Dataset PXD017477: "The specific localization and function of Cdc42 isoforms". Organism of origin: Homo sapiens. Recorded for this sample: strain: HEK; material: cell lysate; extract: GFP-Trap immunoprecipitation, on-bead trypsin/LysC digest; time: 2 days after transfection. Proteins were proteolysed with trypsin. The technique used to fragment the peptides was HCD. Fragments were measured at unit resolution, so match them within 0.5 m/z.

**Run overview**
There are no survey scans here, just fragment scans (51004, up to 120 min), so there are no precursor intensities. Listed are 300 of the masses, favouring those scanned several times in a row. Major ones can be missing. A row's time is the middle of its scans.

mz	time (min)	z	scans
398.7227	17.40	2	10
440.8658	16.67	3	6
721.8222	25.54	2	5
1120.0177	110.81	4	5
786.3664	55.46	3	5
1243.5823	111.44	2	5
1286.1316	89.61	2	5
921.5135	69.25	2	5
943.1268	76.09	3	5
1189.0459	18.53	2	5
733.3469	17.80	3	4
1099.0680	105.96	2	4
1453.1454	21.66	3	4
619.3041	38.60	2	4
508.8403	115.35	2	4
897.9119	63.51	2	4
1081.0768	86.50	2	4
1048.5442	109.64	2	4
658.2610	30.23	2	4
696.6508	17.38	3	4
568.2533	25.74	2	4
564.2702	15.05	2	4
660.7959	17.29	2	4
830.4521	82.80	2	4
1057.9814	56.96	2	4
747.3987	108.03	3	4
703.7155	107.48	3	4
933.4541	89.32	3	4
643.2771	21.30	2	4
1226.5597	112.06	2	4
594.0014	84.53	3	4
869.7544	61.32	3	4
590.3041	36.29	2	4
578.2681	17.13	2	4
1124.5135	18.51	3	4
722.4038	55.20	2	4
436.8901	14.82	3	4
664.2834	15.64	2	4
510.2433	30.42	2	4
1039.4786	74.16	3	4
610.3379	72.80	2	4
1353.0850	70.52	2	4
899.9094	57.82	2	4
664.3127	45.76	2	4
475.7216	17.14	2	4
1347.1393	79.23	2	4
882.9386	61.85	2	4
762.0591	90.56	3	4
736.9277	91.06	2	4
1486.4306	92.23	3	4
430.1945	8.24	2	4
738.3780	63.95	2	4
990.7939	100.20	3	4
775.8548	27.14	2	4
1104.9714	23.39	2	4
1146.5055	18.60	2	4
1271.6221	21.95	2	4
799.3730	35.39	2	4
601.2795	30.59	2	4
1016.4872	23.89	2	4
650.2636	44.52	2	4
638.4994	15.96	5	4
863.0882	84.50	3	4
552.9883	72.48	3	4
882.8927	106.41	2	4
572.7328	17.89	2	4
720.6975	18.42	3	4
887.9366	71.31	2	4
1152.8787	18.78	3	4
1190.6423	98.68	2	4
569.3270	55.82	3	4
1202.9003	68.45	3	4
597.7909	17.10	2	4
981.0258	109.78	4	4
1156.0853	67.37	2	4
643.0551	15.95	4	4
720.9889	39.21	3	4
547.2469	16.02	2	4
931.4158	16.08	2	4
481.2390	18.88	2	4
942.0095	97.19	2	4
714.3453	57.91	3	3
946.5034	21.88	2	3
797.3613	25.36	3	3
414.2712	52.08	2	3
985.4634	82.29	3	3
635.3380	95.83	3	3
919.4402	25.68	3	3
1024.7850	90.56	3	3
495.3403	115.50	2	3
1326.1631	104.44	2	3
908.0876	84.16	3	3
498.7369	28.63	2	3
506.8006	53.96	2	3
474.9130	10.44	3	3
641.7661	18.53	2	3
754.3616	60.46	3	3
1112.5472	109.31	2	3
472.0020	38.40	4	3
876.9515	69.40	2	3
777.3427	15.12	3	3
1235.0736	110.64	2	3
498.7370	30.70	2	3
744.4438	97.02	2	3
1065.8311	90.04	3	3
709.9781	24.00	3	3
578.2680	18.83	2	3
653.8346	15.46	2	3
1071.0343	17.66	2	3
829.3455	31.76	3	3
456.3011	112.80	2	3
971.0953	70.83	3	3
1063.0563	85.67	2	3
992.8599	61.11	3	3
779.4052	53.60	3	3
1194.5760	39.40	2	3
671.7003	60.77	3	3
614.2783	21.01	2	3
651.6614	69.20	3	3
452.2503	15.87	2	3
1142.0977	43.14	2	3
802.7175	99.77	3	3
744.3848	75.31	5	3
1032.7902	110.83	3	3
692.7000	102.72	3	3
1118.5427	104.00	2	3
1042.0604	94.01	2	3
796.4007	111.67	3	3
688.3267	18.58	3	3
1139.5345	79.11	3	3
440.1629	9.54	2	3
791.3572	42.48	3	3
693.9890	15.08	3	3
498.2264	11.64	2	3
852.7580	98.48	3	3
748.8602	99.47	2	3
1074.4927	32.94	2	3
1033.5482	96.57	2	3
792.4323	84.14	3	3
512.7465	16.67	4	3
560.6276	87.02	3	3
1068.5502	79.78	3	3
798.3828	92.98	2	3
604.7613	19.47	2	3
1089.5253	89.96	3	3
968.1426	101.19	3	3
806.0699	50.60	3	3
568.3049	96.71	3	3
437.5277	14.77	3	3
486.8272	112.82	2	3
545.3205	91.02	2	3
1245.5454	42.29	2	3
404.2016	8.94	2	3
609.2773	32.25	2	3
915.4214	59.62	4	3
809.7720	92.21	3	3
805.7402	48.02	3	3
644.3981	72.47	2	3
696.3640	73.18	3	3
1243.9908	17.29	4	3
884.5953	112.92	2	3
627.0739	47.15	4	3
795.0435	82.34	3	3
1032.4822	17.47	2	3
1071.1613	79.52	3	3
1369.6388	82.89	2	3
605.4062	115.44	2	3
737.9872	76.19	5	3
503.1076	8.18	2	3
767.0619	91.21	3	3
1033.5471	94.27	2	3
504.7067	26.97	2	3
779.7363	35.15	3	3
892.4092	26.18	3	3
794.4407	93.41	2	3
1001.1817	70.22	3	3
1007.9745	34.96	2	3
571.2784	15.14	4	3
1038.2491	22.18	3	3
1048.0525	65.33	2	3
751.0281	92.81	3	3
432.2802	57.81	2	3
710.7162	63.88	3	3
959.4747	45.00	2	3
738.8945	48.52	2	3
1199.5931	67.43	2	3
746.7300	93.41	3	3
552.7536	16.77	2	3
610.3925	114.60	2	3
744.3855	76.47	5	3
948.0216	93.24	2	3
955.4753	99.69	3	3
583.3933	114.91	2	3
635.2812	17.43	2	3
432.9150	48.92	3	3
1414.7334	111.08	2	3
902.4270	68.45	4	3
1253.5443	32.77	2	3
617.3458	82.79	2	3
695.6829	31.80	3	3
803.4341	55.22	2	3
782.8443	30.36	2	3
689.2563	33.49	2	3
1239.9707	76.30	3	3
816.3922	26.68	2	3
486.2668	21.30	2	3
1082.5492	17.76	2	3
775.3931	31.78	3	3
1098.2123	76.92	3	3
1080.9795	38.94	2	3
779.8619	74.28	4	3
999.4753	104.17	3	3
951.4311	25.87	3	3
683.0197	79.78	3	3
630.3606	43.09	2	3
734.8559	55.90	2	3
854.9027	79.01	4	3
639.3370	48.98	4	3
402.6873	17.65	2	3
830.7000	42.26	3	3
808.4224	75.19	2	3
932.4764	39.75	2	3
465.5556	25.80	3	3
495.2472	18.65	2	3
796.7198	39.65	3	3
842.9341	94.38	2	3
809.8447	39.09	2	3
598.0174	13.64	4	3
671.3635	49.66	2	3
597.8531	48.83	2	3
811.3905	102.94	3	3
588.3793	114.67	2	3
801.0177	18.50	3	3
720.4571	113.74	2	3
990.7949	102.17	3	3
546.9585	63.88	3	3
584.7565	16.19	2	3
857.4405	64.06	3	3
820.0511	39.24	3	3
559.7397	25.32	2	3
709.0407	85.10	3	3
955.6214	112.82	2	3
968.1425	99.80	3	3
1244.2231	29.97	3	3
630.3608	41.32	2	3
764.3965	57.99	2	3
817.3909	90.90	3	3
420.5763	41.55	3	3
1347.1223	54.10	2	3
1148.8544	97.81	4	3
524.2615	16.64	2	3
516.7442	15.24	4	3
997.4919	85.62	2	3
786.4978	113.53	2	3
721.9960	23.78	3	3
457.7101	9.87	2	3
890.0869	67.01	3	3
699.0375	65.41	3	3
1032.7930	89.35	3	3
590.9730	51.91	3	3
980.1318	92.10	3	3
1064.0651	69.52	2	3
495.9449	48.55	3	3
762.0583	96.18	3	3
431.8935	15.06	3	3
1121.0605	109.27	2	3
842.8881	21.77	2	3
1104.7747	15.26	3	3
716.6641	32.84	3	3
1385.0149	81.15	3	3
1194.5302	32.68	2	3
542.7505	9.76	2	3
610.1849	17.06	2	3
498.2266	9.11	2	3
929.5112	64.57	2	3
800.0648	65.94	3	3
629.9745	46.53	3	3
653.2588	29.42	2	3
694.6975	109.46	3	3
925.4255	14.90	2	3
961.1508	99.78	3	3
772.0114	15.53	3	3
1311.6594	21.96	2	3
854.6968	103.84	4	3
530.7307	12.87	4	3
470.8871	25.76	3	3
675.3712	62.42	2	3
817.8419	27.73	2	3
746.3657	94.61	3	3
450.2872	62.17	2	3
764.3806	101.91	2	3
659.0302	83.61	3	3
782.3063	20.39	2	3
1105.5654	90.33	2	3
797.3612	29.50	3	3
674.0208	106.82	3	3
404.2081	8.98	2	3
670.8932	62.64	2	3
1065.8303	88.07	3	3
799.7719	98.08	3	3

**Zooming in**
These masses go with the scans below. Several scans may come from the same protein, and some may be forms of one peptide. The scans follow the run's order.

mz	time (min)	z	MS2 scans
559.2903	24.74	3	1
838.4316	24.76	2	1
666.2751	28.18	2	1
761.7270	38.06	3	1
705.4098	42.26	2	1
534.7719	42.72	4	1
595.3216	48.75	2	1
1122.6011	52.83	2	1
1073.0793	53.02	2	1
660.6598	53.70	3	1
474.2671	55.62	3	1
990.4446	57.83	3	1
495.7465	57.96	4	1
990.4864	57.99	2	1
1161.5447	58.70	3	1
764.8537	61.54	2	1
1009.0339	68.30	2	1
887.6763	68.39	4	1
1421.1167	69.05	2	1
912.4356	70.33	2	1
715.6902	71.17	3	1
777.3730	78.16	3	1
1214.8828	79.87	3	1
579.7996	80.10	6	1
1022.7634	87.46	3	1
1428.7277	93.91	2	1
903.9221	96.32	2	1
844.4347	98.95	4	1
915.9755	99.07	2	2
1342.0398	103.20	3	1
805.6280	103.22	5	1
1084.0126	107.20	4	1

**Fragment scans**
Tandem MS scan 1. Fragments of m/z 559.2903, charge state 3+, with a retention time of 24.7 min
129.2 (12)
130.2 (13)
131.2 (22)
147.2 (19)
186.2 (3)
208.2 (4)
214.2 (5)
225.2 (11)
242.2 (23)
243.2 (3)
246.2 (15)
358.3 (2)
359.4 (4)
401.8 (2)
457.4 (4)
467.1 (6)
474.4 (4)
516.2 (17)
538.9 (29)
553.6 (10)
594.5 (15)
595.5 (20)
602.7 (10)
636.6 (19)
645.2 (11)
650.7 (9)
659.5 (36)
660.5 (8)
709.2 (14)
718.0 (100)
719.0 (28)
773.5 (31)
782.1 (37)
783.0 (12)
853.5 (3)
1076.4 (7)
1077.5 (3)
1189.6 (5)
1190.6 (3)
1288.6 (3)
Peptide call: LQYFRDHNNEIVK, almost certain, 99%
Peak labels: y1-H2O (129.2) | y1-NH3 (130.2) | y1 (147.2) | a2 (214.2) | b2-NH3 (225.2) | b2 (242.2) | y2 (246.2) | y3 (359.4) | precursor-H2O^3 (553.6) | y10^2 (636.6) | b10-H2O^2 or b10-NH3^2 (650.7) | b10^2 (659.5) | y11-H2O^2 (709.2) | y11^2 (718.0) | y12^2 (782.1) | y7 (853.5)

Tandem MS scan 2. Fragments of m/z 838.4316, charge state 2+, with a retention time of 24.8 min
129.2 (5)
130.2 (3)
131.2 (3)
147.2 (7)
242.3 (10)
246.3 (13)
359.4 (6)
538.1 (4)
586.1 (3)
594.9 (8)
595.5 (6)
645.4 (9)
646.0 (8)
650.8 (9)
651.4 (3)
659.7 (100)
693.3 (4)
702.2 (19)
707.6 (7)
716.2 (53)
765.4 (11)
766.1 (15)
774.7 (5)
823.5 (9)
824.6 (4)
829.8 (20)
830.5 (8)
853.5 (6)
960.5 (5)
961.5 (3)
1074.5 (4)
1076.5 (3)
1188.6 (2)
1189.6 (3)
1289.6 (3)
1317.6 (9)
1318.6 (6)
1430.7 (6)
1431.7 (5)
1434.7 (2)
Same neutral mass as scan 1, in a different charge state and at about the same time. Recurring here: scan 1's b2, b10^2, y1, y2, y3 and y7.
Peptide call: LQYFRDHNNEIVK, almost certain, 99%
Peak labels: y1-H2O (129.2) | y1 (147.2) | b2 (242.3) | y2 (246.3) | y3 (359.4) | b9^2 (594.9) | b10^2 (659.7) | b11^2 or y6 (716.2) | b12^2 (765.4) | b6 (823.5) | b6+i (824.6) | y7 (853.5) | b7 (960.5) | b7+i (961.5) | b8 (1074.5) | b9 (1188.6) | a10 (1289.6) | b10 (1317.6) | b10+i (1318.6) | b11 (1430.7) | b11+i (1431.7) | y11 (1434.7)

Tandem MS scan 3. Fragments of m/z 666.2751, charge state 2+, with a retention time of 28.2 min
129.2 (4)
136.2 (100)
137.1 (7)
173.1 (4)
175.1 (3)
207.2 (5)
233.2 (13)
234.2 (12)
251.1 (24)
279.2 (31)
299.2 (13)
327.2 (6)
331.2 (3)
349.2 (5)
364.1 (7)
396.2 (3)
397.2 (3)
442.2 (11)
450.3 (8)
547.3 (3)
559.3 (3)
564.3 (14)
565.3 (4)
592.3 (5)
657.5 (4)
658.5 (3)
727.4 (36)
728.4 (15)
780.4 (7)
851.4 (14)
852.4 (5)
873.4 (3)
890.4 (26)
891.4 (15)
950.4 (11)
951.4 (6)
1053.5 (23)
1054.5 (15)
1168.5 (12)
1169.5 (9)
Peptide call: YDYYYNTDSK, almost certain, 99%
Peak labels: y1-H2O (129.2) | y2 (234.2) | a2 (251.1) | b2 (279.2) | y3-H2O (331.2) | y3 (349.2) | y6^2 (364.1) | b3 (442.2) | y4 (450.3) | y5-NH3 (547.3) | y5 (564.3) | y5+i (565.3) | precursor-H2O^2 (657.5) | y6 (727.4) | y6+i (728.4) | y7-NH3 (873.4) | y7 (890.4) | y7+i (891.4) | y8 (1053.5) | y8+i (1054.5) | y9 (1168.5) | y9+i (1169.5)

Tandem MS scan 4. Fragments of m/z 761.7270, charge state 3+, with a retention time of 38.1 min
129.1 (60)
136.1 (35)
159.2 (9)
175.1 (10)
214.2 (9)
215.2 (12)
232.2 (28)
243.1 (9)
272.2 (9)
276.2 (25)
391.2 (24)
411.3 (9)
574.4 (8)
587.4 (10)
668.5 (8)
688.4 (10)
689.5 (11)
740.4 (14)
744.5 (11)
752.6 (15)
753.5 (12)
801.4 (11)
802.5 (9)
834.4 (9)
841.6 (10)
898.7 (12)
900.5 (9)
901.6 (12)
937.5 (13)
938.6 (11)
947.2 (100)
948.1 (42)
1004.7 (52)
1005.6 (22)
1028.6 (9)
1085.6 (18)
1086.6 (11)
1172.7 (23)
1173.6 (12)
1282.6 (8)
Peptide call: FKDPNCVGTVLASRPHTLDGR, highly likely, 90%
Peak labels: y1 (175.1) | y2-H2O (214.2) | y2-NH3 (215.2) | y2 (232.2) | b2 (276.2) | b3 (391.2) | a5 (574.4) | b6-NH3 (688.4) | y14^2 (740.4) | y16^2 (841.6) | y17^2 (898.7) | y18^2 (947.2) | y19^2 (1004.7)

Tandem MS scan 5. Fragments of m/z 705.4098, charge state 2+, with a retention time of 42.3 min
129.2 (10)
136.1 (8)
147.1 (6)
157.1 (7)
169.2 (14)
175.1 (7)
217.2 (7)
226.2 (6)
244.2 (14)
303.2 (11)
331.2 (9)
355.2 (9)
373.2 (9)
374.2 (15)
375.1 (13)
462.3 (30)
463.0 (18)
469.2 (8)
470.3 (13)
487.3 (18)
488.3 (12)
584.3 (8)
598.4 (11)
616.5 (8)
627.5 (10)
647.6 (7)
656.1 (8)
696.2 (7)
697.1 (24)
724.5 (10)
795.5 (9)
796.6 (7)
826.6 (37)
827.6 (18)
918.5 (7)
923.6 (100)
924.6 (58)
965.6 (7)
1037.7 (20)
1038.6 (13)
Peptide call: VGSENPPLTVIRK, almost certain, 99%
Peak labels: a2 or y1-H2O (129.2) | y1 (147.1) | b2 (157.1) | b3-H2O (226.2) | b3 (244.2) | y2 (303.2) | b4-H2O (355.2) | b4 (373.2) | y8^2 (462.3) | b5-H2O (469.2) | b5-NH3 (470.3) | b5 (487.3) | b6 (584.3) | y5-H2O (598.4) | y5 (616.5) | y11^2 (627.5) | y12^2 (656.1) | y7 (826.6) | y7+i (827.6) | y8 (923.6) | y8+i (924.6) | y9 (1037.7) | y9+i (1038.6)

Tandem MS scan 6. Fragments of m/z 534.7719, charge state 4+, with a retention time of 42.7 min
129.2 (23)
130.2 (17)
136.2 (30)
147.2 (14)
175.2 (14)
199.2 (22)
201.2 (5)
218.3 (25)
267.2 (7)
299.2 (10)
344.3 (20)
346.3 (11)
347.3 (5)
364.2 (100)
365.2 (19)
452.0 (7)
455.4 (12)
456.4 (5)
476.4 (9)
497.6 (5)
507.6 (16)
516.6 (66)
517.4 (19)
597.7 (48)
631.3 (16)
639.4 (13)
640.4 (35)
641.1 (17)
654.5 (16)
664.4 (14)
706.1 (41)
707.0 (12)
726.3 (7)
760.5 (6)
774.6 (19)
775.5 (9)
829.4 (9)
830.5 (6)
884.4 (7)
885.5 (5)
Peptide call: RRQNIAYEYLCHLEEAK, highly likely, 90%
Peak labels: a1 or y1-H2O (129.2) | imm Y (136.2) | y1 (147.2) | y2-NH3 (201.2) | y2 (218.3) | b7^2 (452.0) | y4 (476.4) | b8^2 (516.6) | b9^2 or b14^3 (597.7) | b15^3 or a5 (640.4) | b10^2 (654.5) | b16^3 (664.4) | b11^2 (706.1) | y6 (726.3) | b12^2 (774.6) | y7 (829.4) | b7-H2O (884.4)

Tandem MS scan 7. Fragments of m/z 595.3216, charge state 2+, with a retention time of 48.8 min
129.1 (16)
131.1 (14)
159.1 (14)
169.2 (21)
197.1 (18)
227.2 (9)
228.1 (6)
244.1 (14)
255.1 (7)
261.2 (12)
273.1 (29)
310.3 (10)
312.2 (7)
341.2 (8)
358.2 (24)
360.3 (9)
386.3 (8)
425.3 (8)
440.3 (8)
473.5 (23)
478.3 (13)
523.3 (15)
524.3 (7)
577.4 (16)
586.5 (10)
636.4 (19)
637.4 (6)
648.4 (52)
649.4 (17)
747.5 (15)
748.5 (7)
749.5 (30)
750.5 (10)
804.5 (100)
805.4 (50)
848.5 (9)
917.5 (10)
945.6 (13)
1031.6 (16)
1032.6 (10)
Peptide call: SAGGIGVAVSCIR, highly likely, 90%
Peak labels: a2 (131.1) | b2 (159.1) | b4-H2O (255.1) | b4 (273.1) | a5 (358.2) | b5 (386.3) | b6-H2O (425.3) | y4 (478.3) | y5 (577.4) | precursor-H2O^2 (586.5) | y6 (648.4) | y6+i (649.4) | y7 (747.5) | y7+i (748.5) | y8 (804.5) | y8+i (805.4) | y9 (917.5) | y11 (1031.6) | y11+i (1032.6)

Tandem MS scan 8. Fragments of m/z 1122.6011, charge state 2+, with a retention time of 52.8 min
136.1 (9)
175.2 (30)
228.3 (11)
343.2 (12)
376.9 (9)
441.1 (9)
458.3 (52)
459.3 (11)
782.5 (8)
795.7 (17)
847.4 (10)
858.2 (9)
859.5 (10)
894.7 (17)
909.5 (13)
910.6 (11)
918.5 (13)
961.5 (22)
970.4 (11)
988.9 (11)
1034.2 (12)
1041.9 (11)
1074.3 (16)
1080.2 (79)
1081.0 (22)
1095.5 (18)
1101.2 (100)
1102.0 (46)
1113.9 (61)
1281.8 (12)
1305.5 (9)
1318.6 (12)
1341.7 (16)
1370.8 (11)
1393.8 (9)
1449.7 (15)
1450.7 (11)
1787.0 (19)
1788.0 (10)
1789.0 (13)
Peptide call: ARDDYKTLVGSENPPLTVIR, highly likely, 90%
Peak labels: imm Y (136.1) | y1 (175.2) | b2 (228.3) | b3 (343.2) | b4-NH3 (441.1) | b4 (458.3) | b4+i (459.3) | y7 (795.7) | y8 (909.5) | precursor-H2O^2 (1113.9) | y12 (1281.8) | b12-NH3 (1318.6) | b13 (1449.7) | b13+i (1450.7) | y16 (1787.0) | y16+i (1788.0)

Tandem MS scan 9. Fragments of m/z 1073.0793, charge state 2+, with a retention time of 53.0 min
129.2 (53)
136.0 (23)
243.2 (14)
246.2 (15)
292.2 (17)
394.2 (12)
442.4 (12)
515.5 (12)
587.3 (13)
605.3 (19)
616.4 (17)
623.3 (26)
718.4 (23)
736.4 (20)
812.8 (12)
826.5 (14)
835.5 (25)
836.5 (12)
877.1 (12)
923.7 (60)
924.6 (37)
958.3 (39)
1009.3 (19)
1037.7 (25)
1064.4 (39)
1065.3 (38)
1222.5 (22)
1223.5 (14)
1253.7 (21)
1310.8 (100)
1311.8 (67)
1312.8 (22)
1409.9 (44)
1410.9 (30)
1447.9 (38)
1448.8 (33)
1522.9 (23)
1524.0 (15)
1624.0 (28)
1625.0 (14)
Relative to scan 5, the neutral mass is about 735.34 Da heavier. Shared peaks include that scan's y5, y7, y8 and y9. Shifted by that mass: that scan's b5 to 1222.5 (b11 here).
Peptide call: DDYKTLVGSENPPLTVIRK, almost certain, 99%
Peak labels: y1-H2O (129.2) | imm Y (136.0) | b3 (394.2) | y4 (515.5) | b5-H2O (605.3) | y5 (616.4) | b5 (623.3) | b6-H2O (718.4) | b6 (736.4) | y15^2 (812.8) | y7 (826.5) | b7 (835.5) | b7+i (836.5) | y8 (923.7) | y8+i (924.6) | y17^2 (958.3) | y9 (1037.7) | precursor-H2O^2 (1064.4) | b11 (1222.5) | b11+i (1223.5) | y11 (1253.7) | y12 (1310.8) | y12+i (1311.8) | y13 (1409.9) | y13+i (1410.9) | y14 (1522.9) | y14+i (1524.0) | y15 (1624.0) | y15+i (1625.0)

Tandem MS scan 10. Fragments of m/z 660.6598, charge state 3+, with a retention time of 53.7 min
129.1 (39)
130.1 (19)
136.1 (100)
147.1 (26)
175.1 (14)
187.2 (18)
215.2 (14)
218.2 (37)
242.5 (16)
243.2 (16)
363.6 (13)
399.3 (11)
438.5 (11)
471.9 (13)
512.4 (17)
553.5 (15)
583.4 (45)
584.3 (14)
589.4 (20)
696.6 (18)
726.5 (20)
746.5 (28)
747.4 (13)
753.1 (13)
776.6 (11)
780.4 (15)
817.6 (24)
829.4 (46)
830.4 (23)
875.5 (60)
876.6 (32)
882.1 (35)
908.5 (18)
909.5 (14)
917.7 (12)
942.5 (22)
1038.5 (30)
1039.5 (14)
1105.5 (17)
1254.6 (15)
Relative to scan 6, this peptide measures about 156.10 Da lighter. The peaks in common include that scan's y1, y2, y6 and y7. Shifted by that mass, divided by the ion's charge: that scan's b8^2 to 438.5 (b7^2 here), b12^2 to 696.6 (b11^2 here).
Peptide call: RQNIAYEYLCHLEEAK, highly likely, 90%
Peak labels: a1 or y1-H2O (129.1) | imm Y (136.1) | y1 (147.1) | y2 (218.2) | b3 (399.3) | b7^2 (438.5) | y8^2 (471.9) | b4 (512.4) | y9^2 (553.5) | b5 (583.4) | b5+i (584.3) | y5 (589.4) | b11^2 (696.6) | y6 (726.5) | b6 (746.5) | b6+i (747.4) | b12^2 (753.1) | b13^2 (817.6) | y7 (829.4) | y7+i (830.4) | b7 (875.5) | b7+i (876.6) | b14^2 (882.1) | b15-H2O^2 (908.5) | b15^2 (917.7) | y8 (942.5) | b8 (1038.5) | b8+i (1039.5) | y9 (1105.5) | b10 (1254.6)

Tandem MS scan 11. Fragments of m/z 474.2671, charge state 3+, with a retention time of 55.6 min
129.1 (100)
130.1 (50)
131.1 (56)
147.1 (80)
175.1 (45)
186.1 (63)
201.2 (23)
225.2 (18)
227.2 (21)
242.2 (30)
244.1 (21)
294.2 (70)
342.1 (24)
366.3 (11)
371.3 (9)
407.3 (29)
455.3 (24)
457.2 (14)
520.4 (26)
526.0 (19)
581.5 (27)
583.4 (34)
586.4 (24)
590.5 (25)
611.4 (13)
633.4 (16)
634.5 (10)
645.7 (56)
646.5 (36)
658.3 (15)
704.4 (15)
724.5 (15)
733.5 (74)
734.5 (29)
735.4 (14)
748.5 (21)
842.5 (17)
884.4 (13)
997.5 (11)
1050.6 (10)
Peptide call: LQEACKDILLFK, highly likely, 90%
Peak labels: y1-H2O (129.1) | y1 (147.1) | b3^2 (186.1) | b2-NH3 (225.2) | b2 (242.2) | y2 (294.2) | b3 (371.3) | y3 (407.3) | y4 (520.4) | y9^2 (526.0) | y10-H2O^2 (581.5) | y10^2 (590.5) | y5 (633.4) | y6 (748.5) | b8-NH3 (884.4) | y9 (1050.6)

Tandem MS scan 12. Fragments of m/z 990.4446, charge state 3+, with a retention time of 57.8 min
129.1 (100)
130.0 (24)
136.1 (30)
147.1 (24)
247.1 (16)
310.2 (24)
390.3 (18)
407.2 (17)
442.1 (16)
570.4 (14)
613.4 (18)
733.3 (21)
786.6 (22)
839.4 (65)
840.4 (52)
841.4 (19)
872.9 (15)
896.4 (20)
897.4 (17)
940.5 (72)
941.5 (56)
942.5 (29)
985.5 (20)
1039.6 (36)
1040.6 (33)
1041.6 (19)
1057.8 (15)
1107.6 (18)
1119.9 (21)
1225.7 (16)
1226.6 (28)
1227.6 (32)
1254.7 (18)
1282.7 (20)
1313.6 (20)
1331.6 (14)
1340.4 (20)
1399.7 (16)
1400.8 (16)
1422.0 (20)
Peptide call: KYDYYYNTDSKESSWVTPESCLYK, highly likely, 90%
Peak labels: y1-H2O (129.1) | imm Y (136.1) | y1 (147.1) | y2 (310.2) | b3-NH3 (390.3) | b3 (407.2) | b4 (570.4) | y5 or y10^2 (613.4) | b5 (733.3) | y7 (839.4) | b14^2 or y15^2 (872.9) | b6 (896.4) | y8 (940.5) | y8+i (941.5) | y9 (1039.6) | y10 (1225.7) | b9 (1226.6) | b10 (1313.6) | y12 (1399.7) | y12+i (1400.8)

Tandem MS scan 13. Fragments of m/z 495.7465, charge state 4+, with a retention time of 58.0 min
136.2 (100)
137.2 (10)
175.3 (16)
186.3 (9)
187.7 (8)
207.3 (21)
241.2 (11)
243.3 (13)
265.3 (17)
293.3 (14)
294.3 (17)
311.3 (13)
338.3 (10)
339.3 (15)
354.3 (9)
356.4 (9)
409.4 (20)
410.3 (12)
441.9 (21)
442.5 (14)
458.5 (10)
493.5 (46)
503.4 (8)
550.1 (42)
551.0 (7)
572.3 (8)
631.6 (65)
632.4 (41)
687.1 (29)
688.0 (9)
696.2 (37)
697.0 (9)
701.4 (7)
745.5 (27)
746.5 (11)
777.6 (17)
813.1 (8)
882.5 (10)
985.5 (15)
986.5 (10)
Peptide call: QNIAYEYLCHLEEAKR, highly likely, 90%
Peak labels: imm Y (136.2) | y1 (175.3) | y3^2 (187.7) | b2 (243.3) | b3-H2O (338.3) | b3-NH3 (339.3) | b3 or y3-H2O (356.4) | b4-H2O (409.4) | y7^2 or b7^2 (441.9) | y8^2 (493.5) | y4 (503.4) | y9^2 or b9^2 (550.1) | b5-H2O (572.3) | y10^2 (631.6) | y5 (632.4) | y11-H2O^2 (687.1) | y11^2 (696.2) | b6-H2O (701.4) | y6 (745.5) | y6+i (746.5) | y12^2 (777.6) | y13^2 (813.1) | y7 (882.5) | y8 (985.5) | y8+i (986.5)

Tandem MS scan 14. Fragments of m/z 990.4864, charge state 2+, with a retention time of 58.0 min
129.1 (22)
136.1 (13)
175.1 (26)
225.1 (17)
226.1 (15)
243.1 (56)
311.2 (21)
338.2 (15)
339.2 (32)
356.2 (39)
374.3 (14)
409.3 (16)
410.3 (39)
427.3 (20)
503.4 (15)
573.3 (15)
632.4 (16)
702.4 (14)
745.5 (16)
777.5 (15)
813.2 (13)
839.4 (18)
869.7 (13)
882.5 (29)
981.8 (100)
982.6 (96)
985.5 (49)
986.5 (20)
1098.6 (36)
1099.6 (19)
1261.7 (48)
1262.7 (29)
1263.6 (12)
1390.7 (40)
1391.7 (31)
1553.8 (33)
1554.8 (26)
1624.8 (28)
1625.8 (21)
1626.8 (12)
Same neutral mass as scan 13, in a different charge state and at about the same time. The peaks in common include scan 13's b2, y1, y4, y5, y6, y8, y12^2 and y13^2.
Peptide call: QNIAYEYLCHLEEAKR, highly likely, 90%
Peak labels: imm Y (136.1) | y1 (175.1) | b2-H2O (225.1) | b2 (243.1) | b3-H2O (338.2) | b3-NH3 (339.2) | b3 (356.2) | y3 (374.3) | b4-H2O (409.3) | b4-NH3 (410.3) | b4 (427.3) | y4 (503.4) | b5-NH3 (573.3) | y5 (632.4) | b6-NH3 (702.4) | y6 (745.5) | y12^2 (777.5) | y13^2 (813.2) | b14^2 (839.4) | y14^2 (869.7) | y7 or b7 (882.5) | precursor-H2O^2 (981.8) | y8 (985.5) | y8+i (986.5) | y9 (1098.6) | y9+i (1099.6) | y10 (1261.7) | y10+i (1262.7) | y11 (1390.7) | y11+i (1391.7) | y12 (1553.8) | y12+i (1554.8) | y13 (1624.8) | y13+i (1625.8)

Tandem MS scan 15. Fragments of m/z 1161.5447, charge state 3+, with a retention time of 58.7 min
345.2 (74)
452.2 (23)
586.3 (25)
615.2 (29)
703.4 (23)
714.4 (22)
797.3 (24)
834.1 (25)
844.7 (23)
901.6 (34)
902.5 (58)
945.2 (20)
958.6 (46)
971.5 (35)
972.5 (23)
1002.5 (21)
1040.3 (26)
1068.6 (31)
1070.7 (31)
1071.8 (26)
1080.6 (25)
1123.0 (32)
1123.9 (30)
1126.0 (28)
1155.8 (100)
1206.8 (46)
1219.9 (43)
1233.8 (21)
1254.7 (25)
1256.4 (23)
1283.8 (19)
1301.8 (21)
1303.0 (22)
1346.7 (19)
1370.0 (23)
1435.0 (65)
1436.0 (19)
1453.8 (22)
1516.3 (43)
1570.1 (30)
Peptide call: DAQHYGGWEHRDVHN(+0.98)IYGLYVHMATADGLR, less likely, 35%; else none of these, more likely than not, 65%
Peak labels: y3 (345.2) | b4 (452.2) | b5 (615.2) | y7 (703.4) | b14^2 (844.7) | b15^2 (902.5) | y9 (971.5) | y9+i (972.5) | b17^2 (1040.3) | y10 (1070.7) | y10+i (1071.8) | b19^2 (1126.0) | precursor-H2O^3 (1155.8) | b20^2 (1206.8) | y21^2 (1219.9) | y11 (1233.8) | b21^2 (1256.4) | y12 (1346.7) | y25^2 (1435.0) | y26^2 (1516.3) | b27^2 (1570.1)

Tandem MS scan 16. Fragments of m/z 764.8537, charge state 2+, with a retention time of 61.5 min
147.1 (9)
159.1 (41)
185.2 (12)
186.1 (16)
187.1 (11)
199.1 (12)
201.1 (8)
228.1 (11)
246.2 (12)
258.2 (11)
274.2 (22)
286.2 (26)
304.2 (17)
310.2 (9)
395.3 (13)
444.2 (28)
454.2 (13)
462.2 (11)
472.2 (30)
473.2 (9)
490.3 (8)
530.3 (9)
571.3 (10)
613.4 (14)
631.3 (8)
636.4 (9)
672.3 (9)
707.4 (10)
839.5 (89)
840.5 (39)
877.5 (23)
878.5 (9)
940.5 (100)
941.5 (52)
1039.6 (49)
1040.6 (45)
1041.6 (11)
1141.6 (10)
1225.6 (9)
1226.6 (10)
Relative to scan 12, the neutral mass is about 1440.62 Da lighter. Shared peaks include scan 12's y1, y2, y7, y8, y9 and y10.
Peptide call: ESSWVTPESCLYK, highly likely, 90%
Peak labels: y1 (147.1) | imm W (159.1) | b2-H2O (199.1) | b3-H2O (286.2) | b3 (304.2) | y2 (310.2) | a4 (462.2) | b4-H2O (472.2) | b4-H2O+i (473.2) | b4 (490.3) | b5-H2O (571.3) | y5 (613.4) | b6-H2O (672.3) | y7 (839.5) | y7+i (840.5) | y8 (940.5) | y8+i (941.5) | y9 (1039.6) | y10 (1225.6)

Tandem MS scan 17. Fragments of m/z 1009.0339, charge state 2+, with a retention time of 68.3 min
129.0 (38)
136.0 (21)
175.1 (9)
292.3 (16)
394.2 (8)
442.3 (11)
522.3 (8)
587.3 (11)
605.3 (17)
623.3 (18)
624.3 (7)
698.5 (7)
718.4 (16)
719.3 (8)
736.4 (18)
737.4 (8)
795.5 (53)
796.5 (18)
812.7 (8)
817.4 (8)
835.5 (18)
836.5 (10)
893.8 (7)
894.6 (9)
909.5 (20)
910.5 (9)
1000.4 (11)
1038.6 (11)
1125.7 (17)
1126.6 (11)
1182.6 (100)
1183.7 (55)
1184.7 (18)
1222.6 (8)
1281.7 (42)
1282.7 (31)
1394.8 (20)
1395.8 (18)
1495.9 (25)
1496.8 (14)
Relative to scan 9, the neutral mass is about 128.09 Da lighter. Shared peaks include scan 9's b3, b5, b6, b7 and b11. Shifted by that mass: that scan's y7 to 698.5 (y6 here), y8 to 795.5 (y7 here), y9 to 909.5 (y8 here), y11 to 1125.7 (y10 here), y12 to 1182.6 (y11 here).
Peptide call: DDYKTLVGSENPPLTVIR, almost certain, 99%
Peak labels: imm Y (136.0) | y1 (175.1) | b3 (394.2) | b4 (522.3) | b5-H2O (605.3) | b5 (623.3) | b5+i (624.3) | y6 (698.5) | b6-H2O (718.4) | b6 (736.4) | b6+i (737.4) | y7 (795.5) | y7+i (796.5) | y15^2 (812.7) | b7-H2O (817.4) | b7 (835.5) | b7+i (836.5) | y16^2 (893.8) | y8 (909.5) | y8+i (910.5) | precursor-H2O^2 (1000.4) | y9 (1038.6) | y10 (1125.7) | y10+i (1126.6) | y11 (1182.6) | y11+i (1183.7) | b11 (1222.6) | y12 (1281.7) | y12+i (1282.7) | y13 (1394.8) | y13+i (1395.8) | y14 (1495.9) | y14+i (1496.8)

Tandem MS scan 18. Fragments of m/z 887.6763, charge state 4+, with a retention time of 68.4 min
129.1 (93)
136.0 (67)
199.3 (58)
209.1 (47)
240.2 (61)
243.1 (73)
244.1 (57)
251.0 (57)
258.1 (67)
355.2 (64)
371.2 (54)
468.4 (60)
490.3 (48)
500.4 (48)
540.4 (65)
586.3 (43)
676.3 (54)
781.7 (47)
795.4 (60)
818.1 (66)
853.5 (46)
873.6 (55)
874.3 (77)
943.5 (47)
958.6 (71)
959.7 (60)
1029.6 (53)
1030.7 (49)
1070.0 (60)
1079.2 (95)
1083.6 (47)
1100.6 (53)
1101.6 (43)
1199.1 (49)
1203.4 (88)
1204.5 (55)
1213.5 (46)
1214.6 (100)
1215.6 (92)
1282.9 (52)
Peptide call: unassigned

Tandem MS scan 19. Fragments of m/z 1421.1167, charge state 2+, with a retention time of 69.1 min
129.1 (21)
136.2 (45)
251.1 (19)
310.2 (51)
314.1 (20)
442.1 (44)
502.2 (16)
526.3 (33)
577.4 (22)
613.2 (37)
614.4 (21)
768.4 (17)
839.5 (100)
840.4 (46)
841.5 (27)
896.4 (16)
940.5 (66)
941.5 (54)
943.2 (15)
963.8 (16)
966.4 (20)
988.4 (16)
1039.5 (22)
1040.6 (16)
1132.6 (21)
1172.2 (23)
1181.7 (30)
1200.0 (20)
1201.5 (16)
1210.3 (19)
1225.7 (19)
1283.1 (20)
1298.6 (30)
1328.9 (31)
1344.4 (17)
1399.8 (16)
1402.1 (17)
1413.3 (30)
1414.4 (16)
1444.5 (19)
Against scan 12, the neutral mass is about 128.09 Da lighter. Recurring here: that scan's y2, y7, y8, y9, y10 and y12. Moved by the same mass: scan 12's b4 to 442.1 (b3 here), b6 to 768.4 (b5 here).
Peptide call: YDYYYNTDSKESSWVTPESCLYK, highly likely, 90%
Peak labels: y1-H2O (129.1) | a2 (251.1) | y2 (310.2) | b3 (442.1) | y4 (526.3) | y5 (613.2) | b5 (768.4) | y7 (839.5) | y7+i (840.4) | y8 (940.5) | b7-NH3 (966.4) | y9 (1039.5) | y9+i (1040.6) | y10 (1225.7) | y12 (1399.8)

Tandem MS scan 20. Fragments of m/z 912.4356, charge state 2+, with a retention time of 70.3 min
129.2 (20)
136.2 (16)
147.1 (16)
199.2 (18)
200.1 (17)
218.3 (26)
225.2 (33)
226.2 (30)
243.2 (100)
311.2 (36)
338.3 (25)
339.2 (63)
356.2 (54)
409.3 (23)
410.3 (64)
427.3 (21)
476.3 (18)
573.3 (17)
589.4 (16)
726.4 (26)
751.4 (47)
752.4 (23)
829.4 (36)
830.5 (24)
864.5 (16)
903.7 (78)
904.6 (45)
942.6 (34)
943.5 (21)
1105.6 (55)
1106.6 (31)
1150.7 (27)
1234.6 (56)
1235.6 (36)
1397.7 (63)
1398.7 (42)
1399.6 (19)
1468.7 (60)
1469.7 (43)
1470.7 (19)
Against scan 13, this peptide measures about 156.10 Da lighter. Recurring here: scan 13's b2. Moved by the same mass: that scan's y5 to 476.3 (y4 here), y6 to 589.4 (y5 here), y7 to 726.4 (y6 here), y8 to 829.4 (y7 here).
Peptide call: QNIAYEYLCHLEEAK, highly likely, 90%
Peak labels: y1-H2O (129.2) | imm Y (136.2) | y1 (147.1) | y2 (218.3) | b2-H2O (225.2) | b2 (243.2) | b3-H2O (338.3) | b3-NH3 (339.2) | b3 (356.2) | b4-H2O (409.3) | b4-NH3 (410.3) | b4 (427.3) | y4 (476.3) | b5-NH3 (573.3) | y5 (589.4) | y6 (726.4) | y7 (829.4) | y7+i (830.5) | b7-H2O (864.5) | precursor-H2O^2 (903.7) | y8 (942.6) | y8+i (943.5) | y9 (1105.6) | y9+i (1106.6) | y10 (1234.6) | y11 (1397.7) | y11+i (1398.7) | y12 (1468.7) | y12+i (1469.7)

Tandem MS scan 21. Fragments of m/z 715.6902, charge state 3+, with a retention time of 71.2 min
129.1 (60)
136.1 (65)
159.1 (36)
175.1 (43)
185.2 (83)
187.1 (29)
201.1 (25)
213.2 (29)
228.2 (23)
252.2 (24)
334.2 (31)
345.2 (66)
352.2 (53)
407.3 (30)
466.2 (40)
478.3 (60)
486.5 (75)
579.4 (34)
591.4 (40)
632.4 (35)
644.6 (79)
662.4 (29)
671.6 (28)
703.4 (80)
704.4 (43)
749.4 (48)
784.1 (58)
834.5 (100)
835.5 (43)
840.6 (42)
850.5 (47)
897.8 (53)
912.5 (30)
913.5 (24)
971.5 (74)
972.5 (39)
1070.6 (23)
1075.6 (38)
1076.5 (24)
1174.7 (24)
Peptide call: DVHNIYGLYVHMATADGLR, almost certain, 99%
Peak labels: imm Y (136.1) | y1 (175.1) | a2 (187.1) | b3-H2O (334.2) | y3 (345.2) | b3 (352.2) | b4 (466.2) | y9^2 (486.5) | b5 (579.4) | y6 (632.4) | y17^3 (644.6) | y18-H2O^3 (671.6) | y7 (703.4) | y7+i (704.4) | y14^2 (784.1) | y8 (834.5) | y8+i (835.5) | y15^2 (840.6) | y16^2 (897.8) | b8 (912.5) | y9 (971.5) | y9+i (972.5) | y10 (1070.6) | b9 (1075.6) | b9+i (1076.5) | b10 (1174.7)

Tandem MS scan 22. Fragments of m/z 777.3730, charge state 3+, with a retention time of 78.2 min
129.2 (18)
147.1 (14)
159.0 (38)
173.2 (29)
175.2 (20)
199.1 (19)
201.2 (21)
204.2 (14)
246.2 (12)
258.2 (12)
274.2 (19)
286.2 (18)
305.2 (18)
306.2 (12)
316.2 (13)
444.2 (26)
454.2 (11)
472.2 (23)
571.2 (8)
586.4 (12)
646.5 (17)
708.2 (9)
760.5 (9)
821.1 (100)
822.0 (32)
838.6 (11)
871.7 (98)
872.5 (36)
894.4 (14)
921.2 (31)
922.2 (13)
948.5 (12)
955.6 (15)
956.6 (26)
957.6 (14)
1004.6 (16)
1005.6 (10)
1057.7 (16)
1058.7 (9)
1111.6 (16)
Peptide call: ESSWVTPESCLYKESWLTGK, highly likely, 90%
Peak labels: y1-H2O (129.2) | y1 (147.1) | imm W (159.0) | b2-H2O (199.1) | y2 (204.2) | b3-H2O (286.2) | y3 (305.2) | b4-H2O or y12^3 (472.2) | b5-H2O (571.2) | y5-H2O (586.4) | y12^2 (708.2) | y14^2 (821.1) | y15^2 (871.7) | y16^2 (921.2) | y8 (948.5) | b17-H2O^2 (1004.6) | y18^2 (1057.7) | y9 (1111.6)

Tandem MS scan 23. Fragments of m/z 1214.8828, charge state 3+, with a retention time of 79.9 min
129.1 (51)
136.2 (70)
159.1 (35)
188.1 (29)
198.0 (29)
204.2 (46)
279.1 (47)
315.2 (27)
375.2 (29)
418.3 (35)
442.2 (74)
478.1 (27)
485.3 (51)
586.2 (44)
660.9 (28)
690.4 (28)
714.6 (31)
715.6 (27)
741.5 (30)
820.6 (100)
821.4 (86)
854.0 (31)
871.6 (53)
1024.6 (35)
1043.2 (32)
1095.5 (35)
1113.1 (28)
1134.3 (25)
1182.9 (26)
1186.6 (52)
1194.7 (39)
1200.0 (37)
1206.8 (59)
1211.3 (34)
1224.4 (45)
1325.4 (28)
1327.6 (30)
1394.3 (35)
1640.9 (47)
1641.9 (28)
Relative to scan 19, this peptide measures about 801.41 Da heavier. The peaks in common include that scan's b3. Shifted by that mass: that scan's y4 to 1327.6 (y11 here), y7 to 1640.9 (y14 here).
Peptide call: YDYYYNTDSKESSWVTPESCLYKESWLTGK, highly likely, 90%
Peak labels: y1-H2O (129.1) | imm Y (136.2) | imm W (159.1) | y2 (204.2) | b2 (279.1) | y4 (418.3) | b3 (442.2) | y15^2 (871.6) | y11 (1327.6) | y14 (1640.9) | y14+i (1641.9)

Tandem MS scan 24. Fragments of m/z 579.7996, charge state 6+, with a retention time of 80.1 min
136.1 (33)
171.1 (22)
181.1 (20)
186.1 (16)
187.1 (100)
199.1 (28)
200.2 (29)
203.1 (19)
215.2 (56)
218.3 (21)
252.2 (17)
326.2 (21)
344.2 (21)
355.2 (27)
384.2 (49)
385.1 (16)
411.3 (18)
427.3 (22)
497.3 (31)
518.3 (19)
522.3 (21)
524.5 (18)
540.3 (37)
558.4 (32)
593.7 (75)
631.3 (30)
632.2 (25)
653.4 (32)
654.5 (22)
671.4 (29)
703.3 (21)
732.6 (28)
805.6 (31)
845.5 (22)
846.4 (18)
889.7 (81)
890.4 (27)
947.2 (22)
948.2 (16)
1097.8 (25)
Peptide call: TLETLLLPTANISDVDPAHAQHYQDVLYHAK, highly likely, 90%
Peak labels: imm Y (136.1) | a2 (187.1) | y2-H2O (200.2) | b2 (215.2) | y2 (218.3) | b3-H2O (326.2) | b3 (344.2) | y3 (355.2) | b4-H2O (427.3) | y4 (518.3) | b5-H2O (540.3) | b5 (558.4) | y15^3 (593.7) | y5 (631.3) | b6-H2O (653.4) | b6 (671.4) | y18^3 (703.3) | y13^2 (805.6) | y7 (845.5) | y15^2 (889.7) | y16^2 (947.2) | y19^2 (1097.8)

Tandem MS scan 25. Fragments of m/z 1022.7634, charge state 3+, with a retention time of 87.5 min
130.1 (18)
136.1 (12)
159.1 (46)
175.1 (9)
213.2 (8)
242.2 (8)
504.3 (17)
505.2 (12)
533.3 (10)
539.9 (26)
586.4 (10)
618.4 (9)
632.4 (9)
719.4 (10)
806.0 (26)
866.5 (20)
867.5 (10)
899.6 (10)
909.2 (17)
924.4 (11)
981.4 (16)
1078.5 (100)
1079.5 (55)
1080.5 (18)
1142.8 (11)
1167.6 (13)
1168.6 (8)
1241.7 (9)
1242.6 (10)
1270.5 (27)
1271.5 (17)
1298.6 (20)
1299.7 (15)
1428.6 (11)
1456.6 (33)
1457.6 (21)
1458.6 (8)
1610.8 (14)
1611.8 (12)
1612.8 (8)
Peptide call: TRDGSDYEGWCWPGSAGYPDFTNPTMR, highly likely, 90%
Peak labels: imm Y (136.1) | imm W (159.1) | y1 (175.1) | y4 (504.3) | y9^2 (539.9) | y5 (618.4) | b6 (632.4) | y6 (719.4) | y15^2 or b14^2 (806.0) | y7 (866.5) | y7+i (867.5) | b8 (924.4) | b9 or y8 (981.4) | y9 (1078.5) | y9+i (1079.5) | b10 (1167.6) | b10+i (1168.6) | y10 (1241.7) | a11 (1242.6) | b11 (1270.5) | b11+i (1271.5) | y11 (1298.6) | y11+i (1299.7) | a12 (1428.6) | b12 or y13 (1456.6) | y15 (1610.8) | y15+i (1611.8)

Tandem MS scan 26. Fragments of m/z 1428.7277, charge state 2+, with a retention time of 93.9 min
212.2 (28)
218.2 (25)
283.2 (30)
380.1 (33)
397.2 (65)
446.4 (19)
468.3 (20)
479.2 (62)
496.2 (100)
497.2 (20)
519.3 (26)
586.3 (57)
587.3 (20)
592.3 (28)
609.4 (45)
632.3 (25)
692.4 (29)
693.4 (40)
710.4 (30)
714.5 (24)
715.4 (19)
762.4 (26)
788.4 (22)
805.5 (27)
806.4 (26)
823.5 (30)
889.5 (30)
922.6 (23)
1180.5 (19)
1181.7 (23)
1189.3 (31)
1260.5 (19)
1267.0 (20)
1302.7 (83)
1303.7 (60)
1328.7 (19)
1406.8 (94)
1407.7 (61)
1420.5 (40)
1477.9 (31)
Peptide call: NPNAVLTLVDDNLAPEYQKELWDAK, almost certain, 99%
Peak labels: b2 (212.2) | y2 (218.2) | b4-NH3 (380.1) | b4 (397.2) | a5 (468.3) | b5-NH3 (479.2) | b5 (496.2) | b5+i (497.2) | y4 (519.3) | b6-NH3 (592.3) | b6 (609.4) | y5 (632.3) | b7-H2O (692.4) | b7-NH3 (693.4) | b7 (710.4) | b8-H2O (805.5) | b8 (823.5) | y7 (889.5) | b9 (922.6) | y9 (1180.5) | y11 (1406.8) | y11+i (1407.7) | y12 (1477.9)

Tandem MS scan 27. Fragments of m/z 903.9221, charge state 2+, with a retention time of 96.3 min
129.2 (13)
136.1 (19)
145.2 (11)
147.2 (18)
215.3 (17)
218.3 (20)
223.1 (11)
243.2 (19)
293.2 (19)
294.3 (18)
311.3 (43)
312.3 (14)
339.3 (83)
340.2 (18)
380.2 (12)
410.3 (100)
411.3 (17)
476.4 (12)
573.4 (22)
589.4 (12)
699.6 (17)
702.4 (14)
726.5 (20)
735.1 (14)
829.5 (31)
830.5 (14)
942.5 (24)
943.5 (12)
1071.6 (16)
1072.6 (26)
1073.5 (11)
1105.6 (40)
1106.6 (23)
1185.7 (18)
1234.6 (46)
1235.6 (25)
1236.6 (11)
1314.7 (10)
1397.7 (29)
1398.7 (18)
Relative to scan 20, the neutral mass is about 17.03 Da lighter. Recurring here: scan 20's y4, y5, y6, y7, y8, y9, y10 and y11. Moved by the same mass: that scan's b3 to 339.3, b4 to 410.3.
Peptide call: [-17.0265]-QNIAYEYLCHLEEAK, highly likely, 90%
Peak labels: y1-H2O (129.2) | imm Y (136.1) | y1 (147.2) | y2 (218.3) | a3 (311.3) | b3 (339.3) | b4 (410.3) | b4+i (411.3) | y4 (476.4) | b5 (573.4) | y5 (589.4) | y11^2 (699.6) | b6 (702.4) | y6 (726.5) | y12^2 (735.1) | y7 (829.5) | y7+i (830.5) | y8 (942.5) | y8+i (943.5) | y9 (1105.6) | y9+i (1106.6) | y10 (1234.6) | y10+i (1235.6) | b11-NH3 (1314.7) | y11 (1397.7) | y11+i (1398.7)

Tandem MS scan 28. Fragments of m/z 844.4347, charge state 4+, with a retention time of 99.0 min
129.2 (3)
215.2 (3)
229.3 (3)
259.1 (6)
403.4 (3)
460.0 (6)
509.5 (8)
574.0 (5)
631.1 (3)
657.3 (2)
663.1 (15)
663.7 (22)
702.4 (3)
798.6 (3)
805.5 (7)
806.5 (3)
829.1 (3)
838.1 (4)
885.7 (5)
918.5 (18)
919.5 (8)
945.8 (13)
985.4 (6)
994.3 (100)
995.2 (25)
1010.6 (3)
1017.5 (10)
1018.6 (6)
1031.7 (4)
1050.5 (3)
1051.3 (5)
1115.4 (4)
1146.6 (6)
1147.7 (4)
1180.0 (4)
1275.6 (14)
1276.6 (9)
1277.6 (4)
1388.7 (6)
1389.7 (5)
Peptide call: RWMEVCLVEELPPTTELEEGLRNGVYLAK, highly likely, 90%
Peak labels: b6^2 (403.4) | b7^2 (460.0) | b8^2 (509.5) | b9^2 (574.0) | y18^3 (663.1) | b5 (702.4) | b6 (805.5) | b6+i (806.5) | b7 (918.5) | b7+i (919.5) | y17^2 (945.8) | y18^2 (994.3) | b8 (1017.5) | b8+i (1018.6) | y19^2 (1050.5) | y20^2 (1115.4) | b9 (1146.6) | b9+i (1147.7) | b10 (1275.6) | b10+i (1276.6) | b11 (1388.7) | b11+i (1389.7)

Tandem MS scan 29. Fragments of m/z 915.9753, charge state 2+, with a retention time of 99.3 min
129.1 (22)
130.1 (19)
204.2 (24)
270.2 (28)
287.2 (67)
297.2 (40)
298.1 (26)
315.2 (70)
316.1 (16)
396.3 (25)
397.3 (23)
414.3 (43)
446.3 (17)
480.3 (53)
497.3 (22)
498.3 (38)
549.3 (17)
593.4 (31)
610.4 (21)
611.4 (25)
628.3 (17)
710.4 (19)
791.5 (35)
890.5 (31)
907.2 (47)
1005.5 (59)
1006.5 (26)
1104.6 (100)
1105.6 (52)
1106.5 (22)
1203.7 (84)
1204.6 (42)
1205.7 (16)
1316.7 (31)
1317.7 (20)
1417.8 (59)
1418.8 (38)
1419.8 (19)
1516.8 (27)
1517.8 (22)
Peptide call: QWVTLVVDVNQCLEGK, highly likely, 90%
Peak labels: y1-H2O (129.1) | y2 (204.2) | a2 (287.2) | b2-H2O (297.2) | b2 (315.2) | b3-H2O (396.3) | b3 (414.3) | y4 (446.3) | b4-H2O (497.3) | b4-NH3 (498.3) | y5 (549.3) | b5-H2O (610.4) | b5-NH3 (611.4) | b5 (628.3) | b6-NH3 (710.4) | y7 (791.5) | y8 (890.5) | precursor-H2O^2 (907.2) | y9 (1005.5) | y9+i (1006.5) | y10 (1104.6) | y10+i (1105.6) | y11 (1203.7) | y11+i (1204.6) | y12 (1316.7) | y12+i (1317.7) | y13 (1417.8) | y13+i (1418.8) | y14 (1516.8) | y14+i (1517.8)

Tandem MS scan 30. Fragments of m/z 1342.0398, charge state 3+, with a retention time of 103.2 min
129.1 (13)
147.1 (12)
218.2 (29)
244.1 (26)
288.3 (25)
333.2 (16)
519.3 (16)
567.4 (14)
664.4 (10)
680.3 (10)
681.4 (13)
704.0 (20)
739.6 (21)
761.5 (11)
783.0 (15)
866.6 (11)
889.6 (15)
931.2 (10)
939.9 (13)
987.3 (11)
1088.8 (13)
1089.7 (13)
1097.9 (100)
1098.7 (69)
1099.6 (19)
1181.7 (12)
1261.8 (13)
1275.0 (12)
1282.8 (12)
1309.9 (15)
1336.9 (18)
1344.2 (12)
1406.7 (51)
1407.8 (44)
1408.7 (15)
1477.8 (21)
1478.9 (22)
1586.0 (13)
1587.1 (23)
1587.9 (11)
Against scan 26, this peptide measures about 1167.66 Da heavier. Shared peaks include that scan's y2, y4, y7, y11 and y12.
Peptide call: GIAEQTVVTLRNPNAVLTLVDDNLAPEYQKELWDAK, highly likely, 90%
Peak labels: y1-H2O (129.1) | y1 (147.1) | y2 (218.2) | y3 (333.2) | y4 (519.3) | b7-H2O (681.4) | y11^2 (704.0) | y12^2 (739.6) | y6 (761.5) | b15^2 (783.0) | y7 (889.6) | b18^2 (939.9) | b19-H2O^2 (987.3) | b30^3 (1088.8) | y33^3 (1261.8) | b12 (1282.8) | b25^2 (1309.9) | y11 (1406.7) | y11+i (1407.8) | y12 (1477.8) | y12+i (1478.9)

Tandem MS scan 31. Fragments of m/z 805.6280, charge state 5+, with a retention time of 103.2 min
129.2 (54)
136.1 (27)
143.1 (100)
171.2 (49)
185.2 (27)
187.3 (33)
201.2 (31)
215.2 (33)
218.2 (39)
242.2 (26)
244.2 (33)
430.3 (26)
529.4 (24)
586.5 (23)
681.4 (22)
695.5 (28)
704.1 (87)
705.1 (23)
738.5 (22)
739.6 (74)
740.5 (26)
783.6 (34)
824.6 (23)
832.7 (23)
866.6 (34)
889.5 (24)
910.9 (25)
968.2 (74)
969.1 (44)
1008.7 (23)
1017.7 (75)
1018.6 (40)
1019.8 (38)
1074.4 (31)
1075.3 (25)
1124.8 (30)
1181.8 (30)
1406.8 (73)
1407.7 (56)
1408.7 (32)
Same neutral mass as scan 30, at another charge and at about the same time. Recurring here: that scan's y2, y7, y11, y11^2 and y12^2.
Peptide call: GIAEQTVVTLRNPNAVLTLVDDNLAPEYQKELWDAK, highly likely, 90%
Peak labels: y1-H2O (129.2) | imm Y (136.1) | a2 (143.1) | b2 (171.2) | y2 (218.2) | b3 (242.2) | b7-H2O (681.4) | y11^2 (704.1) | b14-H2O^2 (738.5) | y12^2 (739.6) | b16^2 (832.7) | y7 (889.5) | y15^2 (910.9) | y16^2 (968.2) | y8 (1017.7) | y8+i (1018.6) | y18^2 (1074.4) | y19^2 (1124.8) | y11 (1406.8) | y11+i (1407.7)

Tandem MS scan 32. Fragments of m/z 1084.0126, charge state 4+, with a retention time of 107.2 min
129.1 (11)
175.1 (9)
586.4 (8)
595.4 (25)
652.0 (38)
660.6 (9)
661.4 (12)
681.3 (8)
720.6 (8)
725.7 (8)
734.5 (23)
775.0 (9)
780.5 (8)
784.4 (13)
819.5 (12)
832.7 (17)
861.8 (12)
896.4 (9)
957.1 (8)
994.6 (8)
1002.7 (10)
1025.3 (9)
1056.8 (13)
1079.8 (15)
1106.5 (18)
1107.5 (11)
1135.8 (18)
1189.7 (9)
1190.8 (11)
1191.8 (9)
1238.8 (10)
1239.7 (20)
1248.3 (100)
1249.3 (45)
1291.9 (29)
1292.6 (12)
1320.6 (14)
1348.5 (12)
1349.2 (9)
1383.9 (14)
Peptide call: SSECMKDDPITLFVALSPQGTAQGELFLDDGHTFNYQTR picked at isotope +1, more likely than not, 80%; else none of these, less likely, 20%
Peak labels: y1 or b2 (175.1) | b12-H2O^2 (652.0) | y5 (681.3) | b13^2 (734.5) | b15^2 (819.5) | y22^3 (832.7) | y23^3 (861.8) | b8 (896.4) | y16^2 (957.1) | y18^2 (1056.8) | b10 (1106.5) | b10+i (1107.5) | y20^2 (1135.8) | y21-H2O^2 (1190.8) | y10 or b24^2 (1238.8) | y22^2 (1248.3) | y23^2 (1291.9) | a12 (1292.6) | b12 (1320.6) | y24^2 (1348.5) | y25^2 (1383.9)

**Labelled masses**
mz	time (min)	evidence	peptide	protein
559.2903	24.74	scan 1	LQYFRDHNNEIVK	IQGAP2
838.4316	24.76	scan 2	LQYFRDHNNEIVK	IQGAP2
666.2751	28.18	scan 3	YDYYYNTDSK	IQGAP2
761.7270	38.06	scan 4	FKDPNCVGTVLASRPHTLDGR	DAZAP1
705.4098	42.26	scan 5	VGSENPPLTVIRK	IQGAP2
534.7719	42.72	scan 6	RRQNIAYEYLCHLEEAK	IQGAP2
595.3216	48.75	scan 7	SAGGIGVAVSCIR	RRM1
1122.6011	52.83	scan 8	ARDDYKTLVGSENPPLTVIR	IQGAP2
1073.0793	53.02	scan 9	DDYKTLVGSENPPLTVIRK	IQGAP2
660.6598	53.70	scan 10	RQNIAYEYLCHLEEAK	IQGAP2
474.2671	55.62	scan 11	LQEACKDILLFK	PRKAR2A (or a close relative)
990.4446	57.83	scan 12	KYDYYYNTDSKESSWVTPESCLYK	IQGAP2
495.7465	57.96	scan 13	QNIAYEYLCHLEEAKR	IQGAP2
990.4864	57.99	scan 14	QNIAYEYLCHLEEAKR	IQGAP2
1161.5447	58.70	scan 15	DAQHYGGWEHRDVHN(+0.98)IYGLYVHMATADGLR (only a guess)	GANAB, if the peptide is right
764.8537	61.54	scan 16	ESSWVTPESCLYK	IQGAP2
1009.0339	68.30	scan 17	DDYKTLVGSENPPLTVIR	IQGAP2
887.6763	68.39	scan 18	not assigned	-
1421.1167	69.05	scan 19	YDYYYNTDSKESSWVTPESCLYK	IQGAP2
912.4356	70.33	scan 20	QNIAYEYLCHLEEAK	IQGAP2
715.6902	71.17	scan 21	DVHNIYGLYVHMATADGLR	GANAB
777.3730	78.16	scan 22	ESSWVTPESCLYKESWLTGK	IQGAP2
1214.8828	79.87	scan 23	YDYYYNTDSKESSWVTPESCLYKESWLTGK	IQGAP2
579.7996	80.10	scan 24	TLETLLLPTANISDVDPAHAQHYQDVLYHAK	IQGAP2
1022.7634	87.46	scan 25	TRDGSDYEGWCWPGSAGYPDFTNPTMR	GANAB
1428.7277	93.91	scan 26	NPNAVLTLVDDNLAPEYQKELWDAK	IQGAP2
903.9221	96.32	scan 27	[-17.0265]-QNIAYEYLCHLEEAK	IQGAP2
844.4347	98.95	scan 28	RWMEVCLVEELPPTTELEEGLRNGVYLAK	IQGAP2
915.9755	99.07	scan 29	QWVTLVVDVNQCLEGK	IQGAP2
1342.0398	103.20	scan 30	GIAEQTVVTLRNPNAVLTLVDDNLAPEYQKELWDAK	IQGAP2
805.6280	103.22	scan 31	GIAEQTVVTLRNPNAVLTLVDDNLAPEYQKELWDAK	IQGAP2
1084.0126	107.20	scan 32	SSECMKDDPITLFVALSPQGTAQGELFLDDGHTFNYQTR picked at isotope +1 (uncertain)	GANAB, if the peptide is right

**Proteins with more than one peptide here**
- Scans 1, 2, 3, 5, 6, 8, 9, 10, 12, 13, 14, 16, 17, 19, 20, 22, 23, 24, 26, 27, 28, 29, 30 and 31: 20 peptides of Ras GTPase-activating-like protein IQGAP2 (IQGAP2, Q13576). These scans cover residues 32-77, 228-263, 472-502, 537-552, 608-638, 744-756 and 766-786 of its 1575 residues.
- Scans 21 and 25: 2 peptides of Neutral alpha-glucosidase AB (GANAB, Q14697). These scans cover residues 492-518 and 570-588 of its 944 residues. Scans 15 and 32 may belong here too.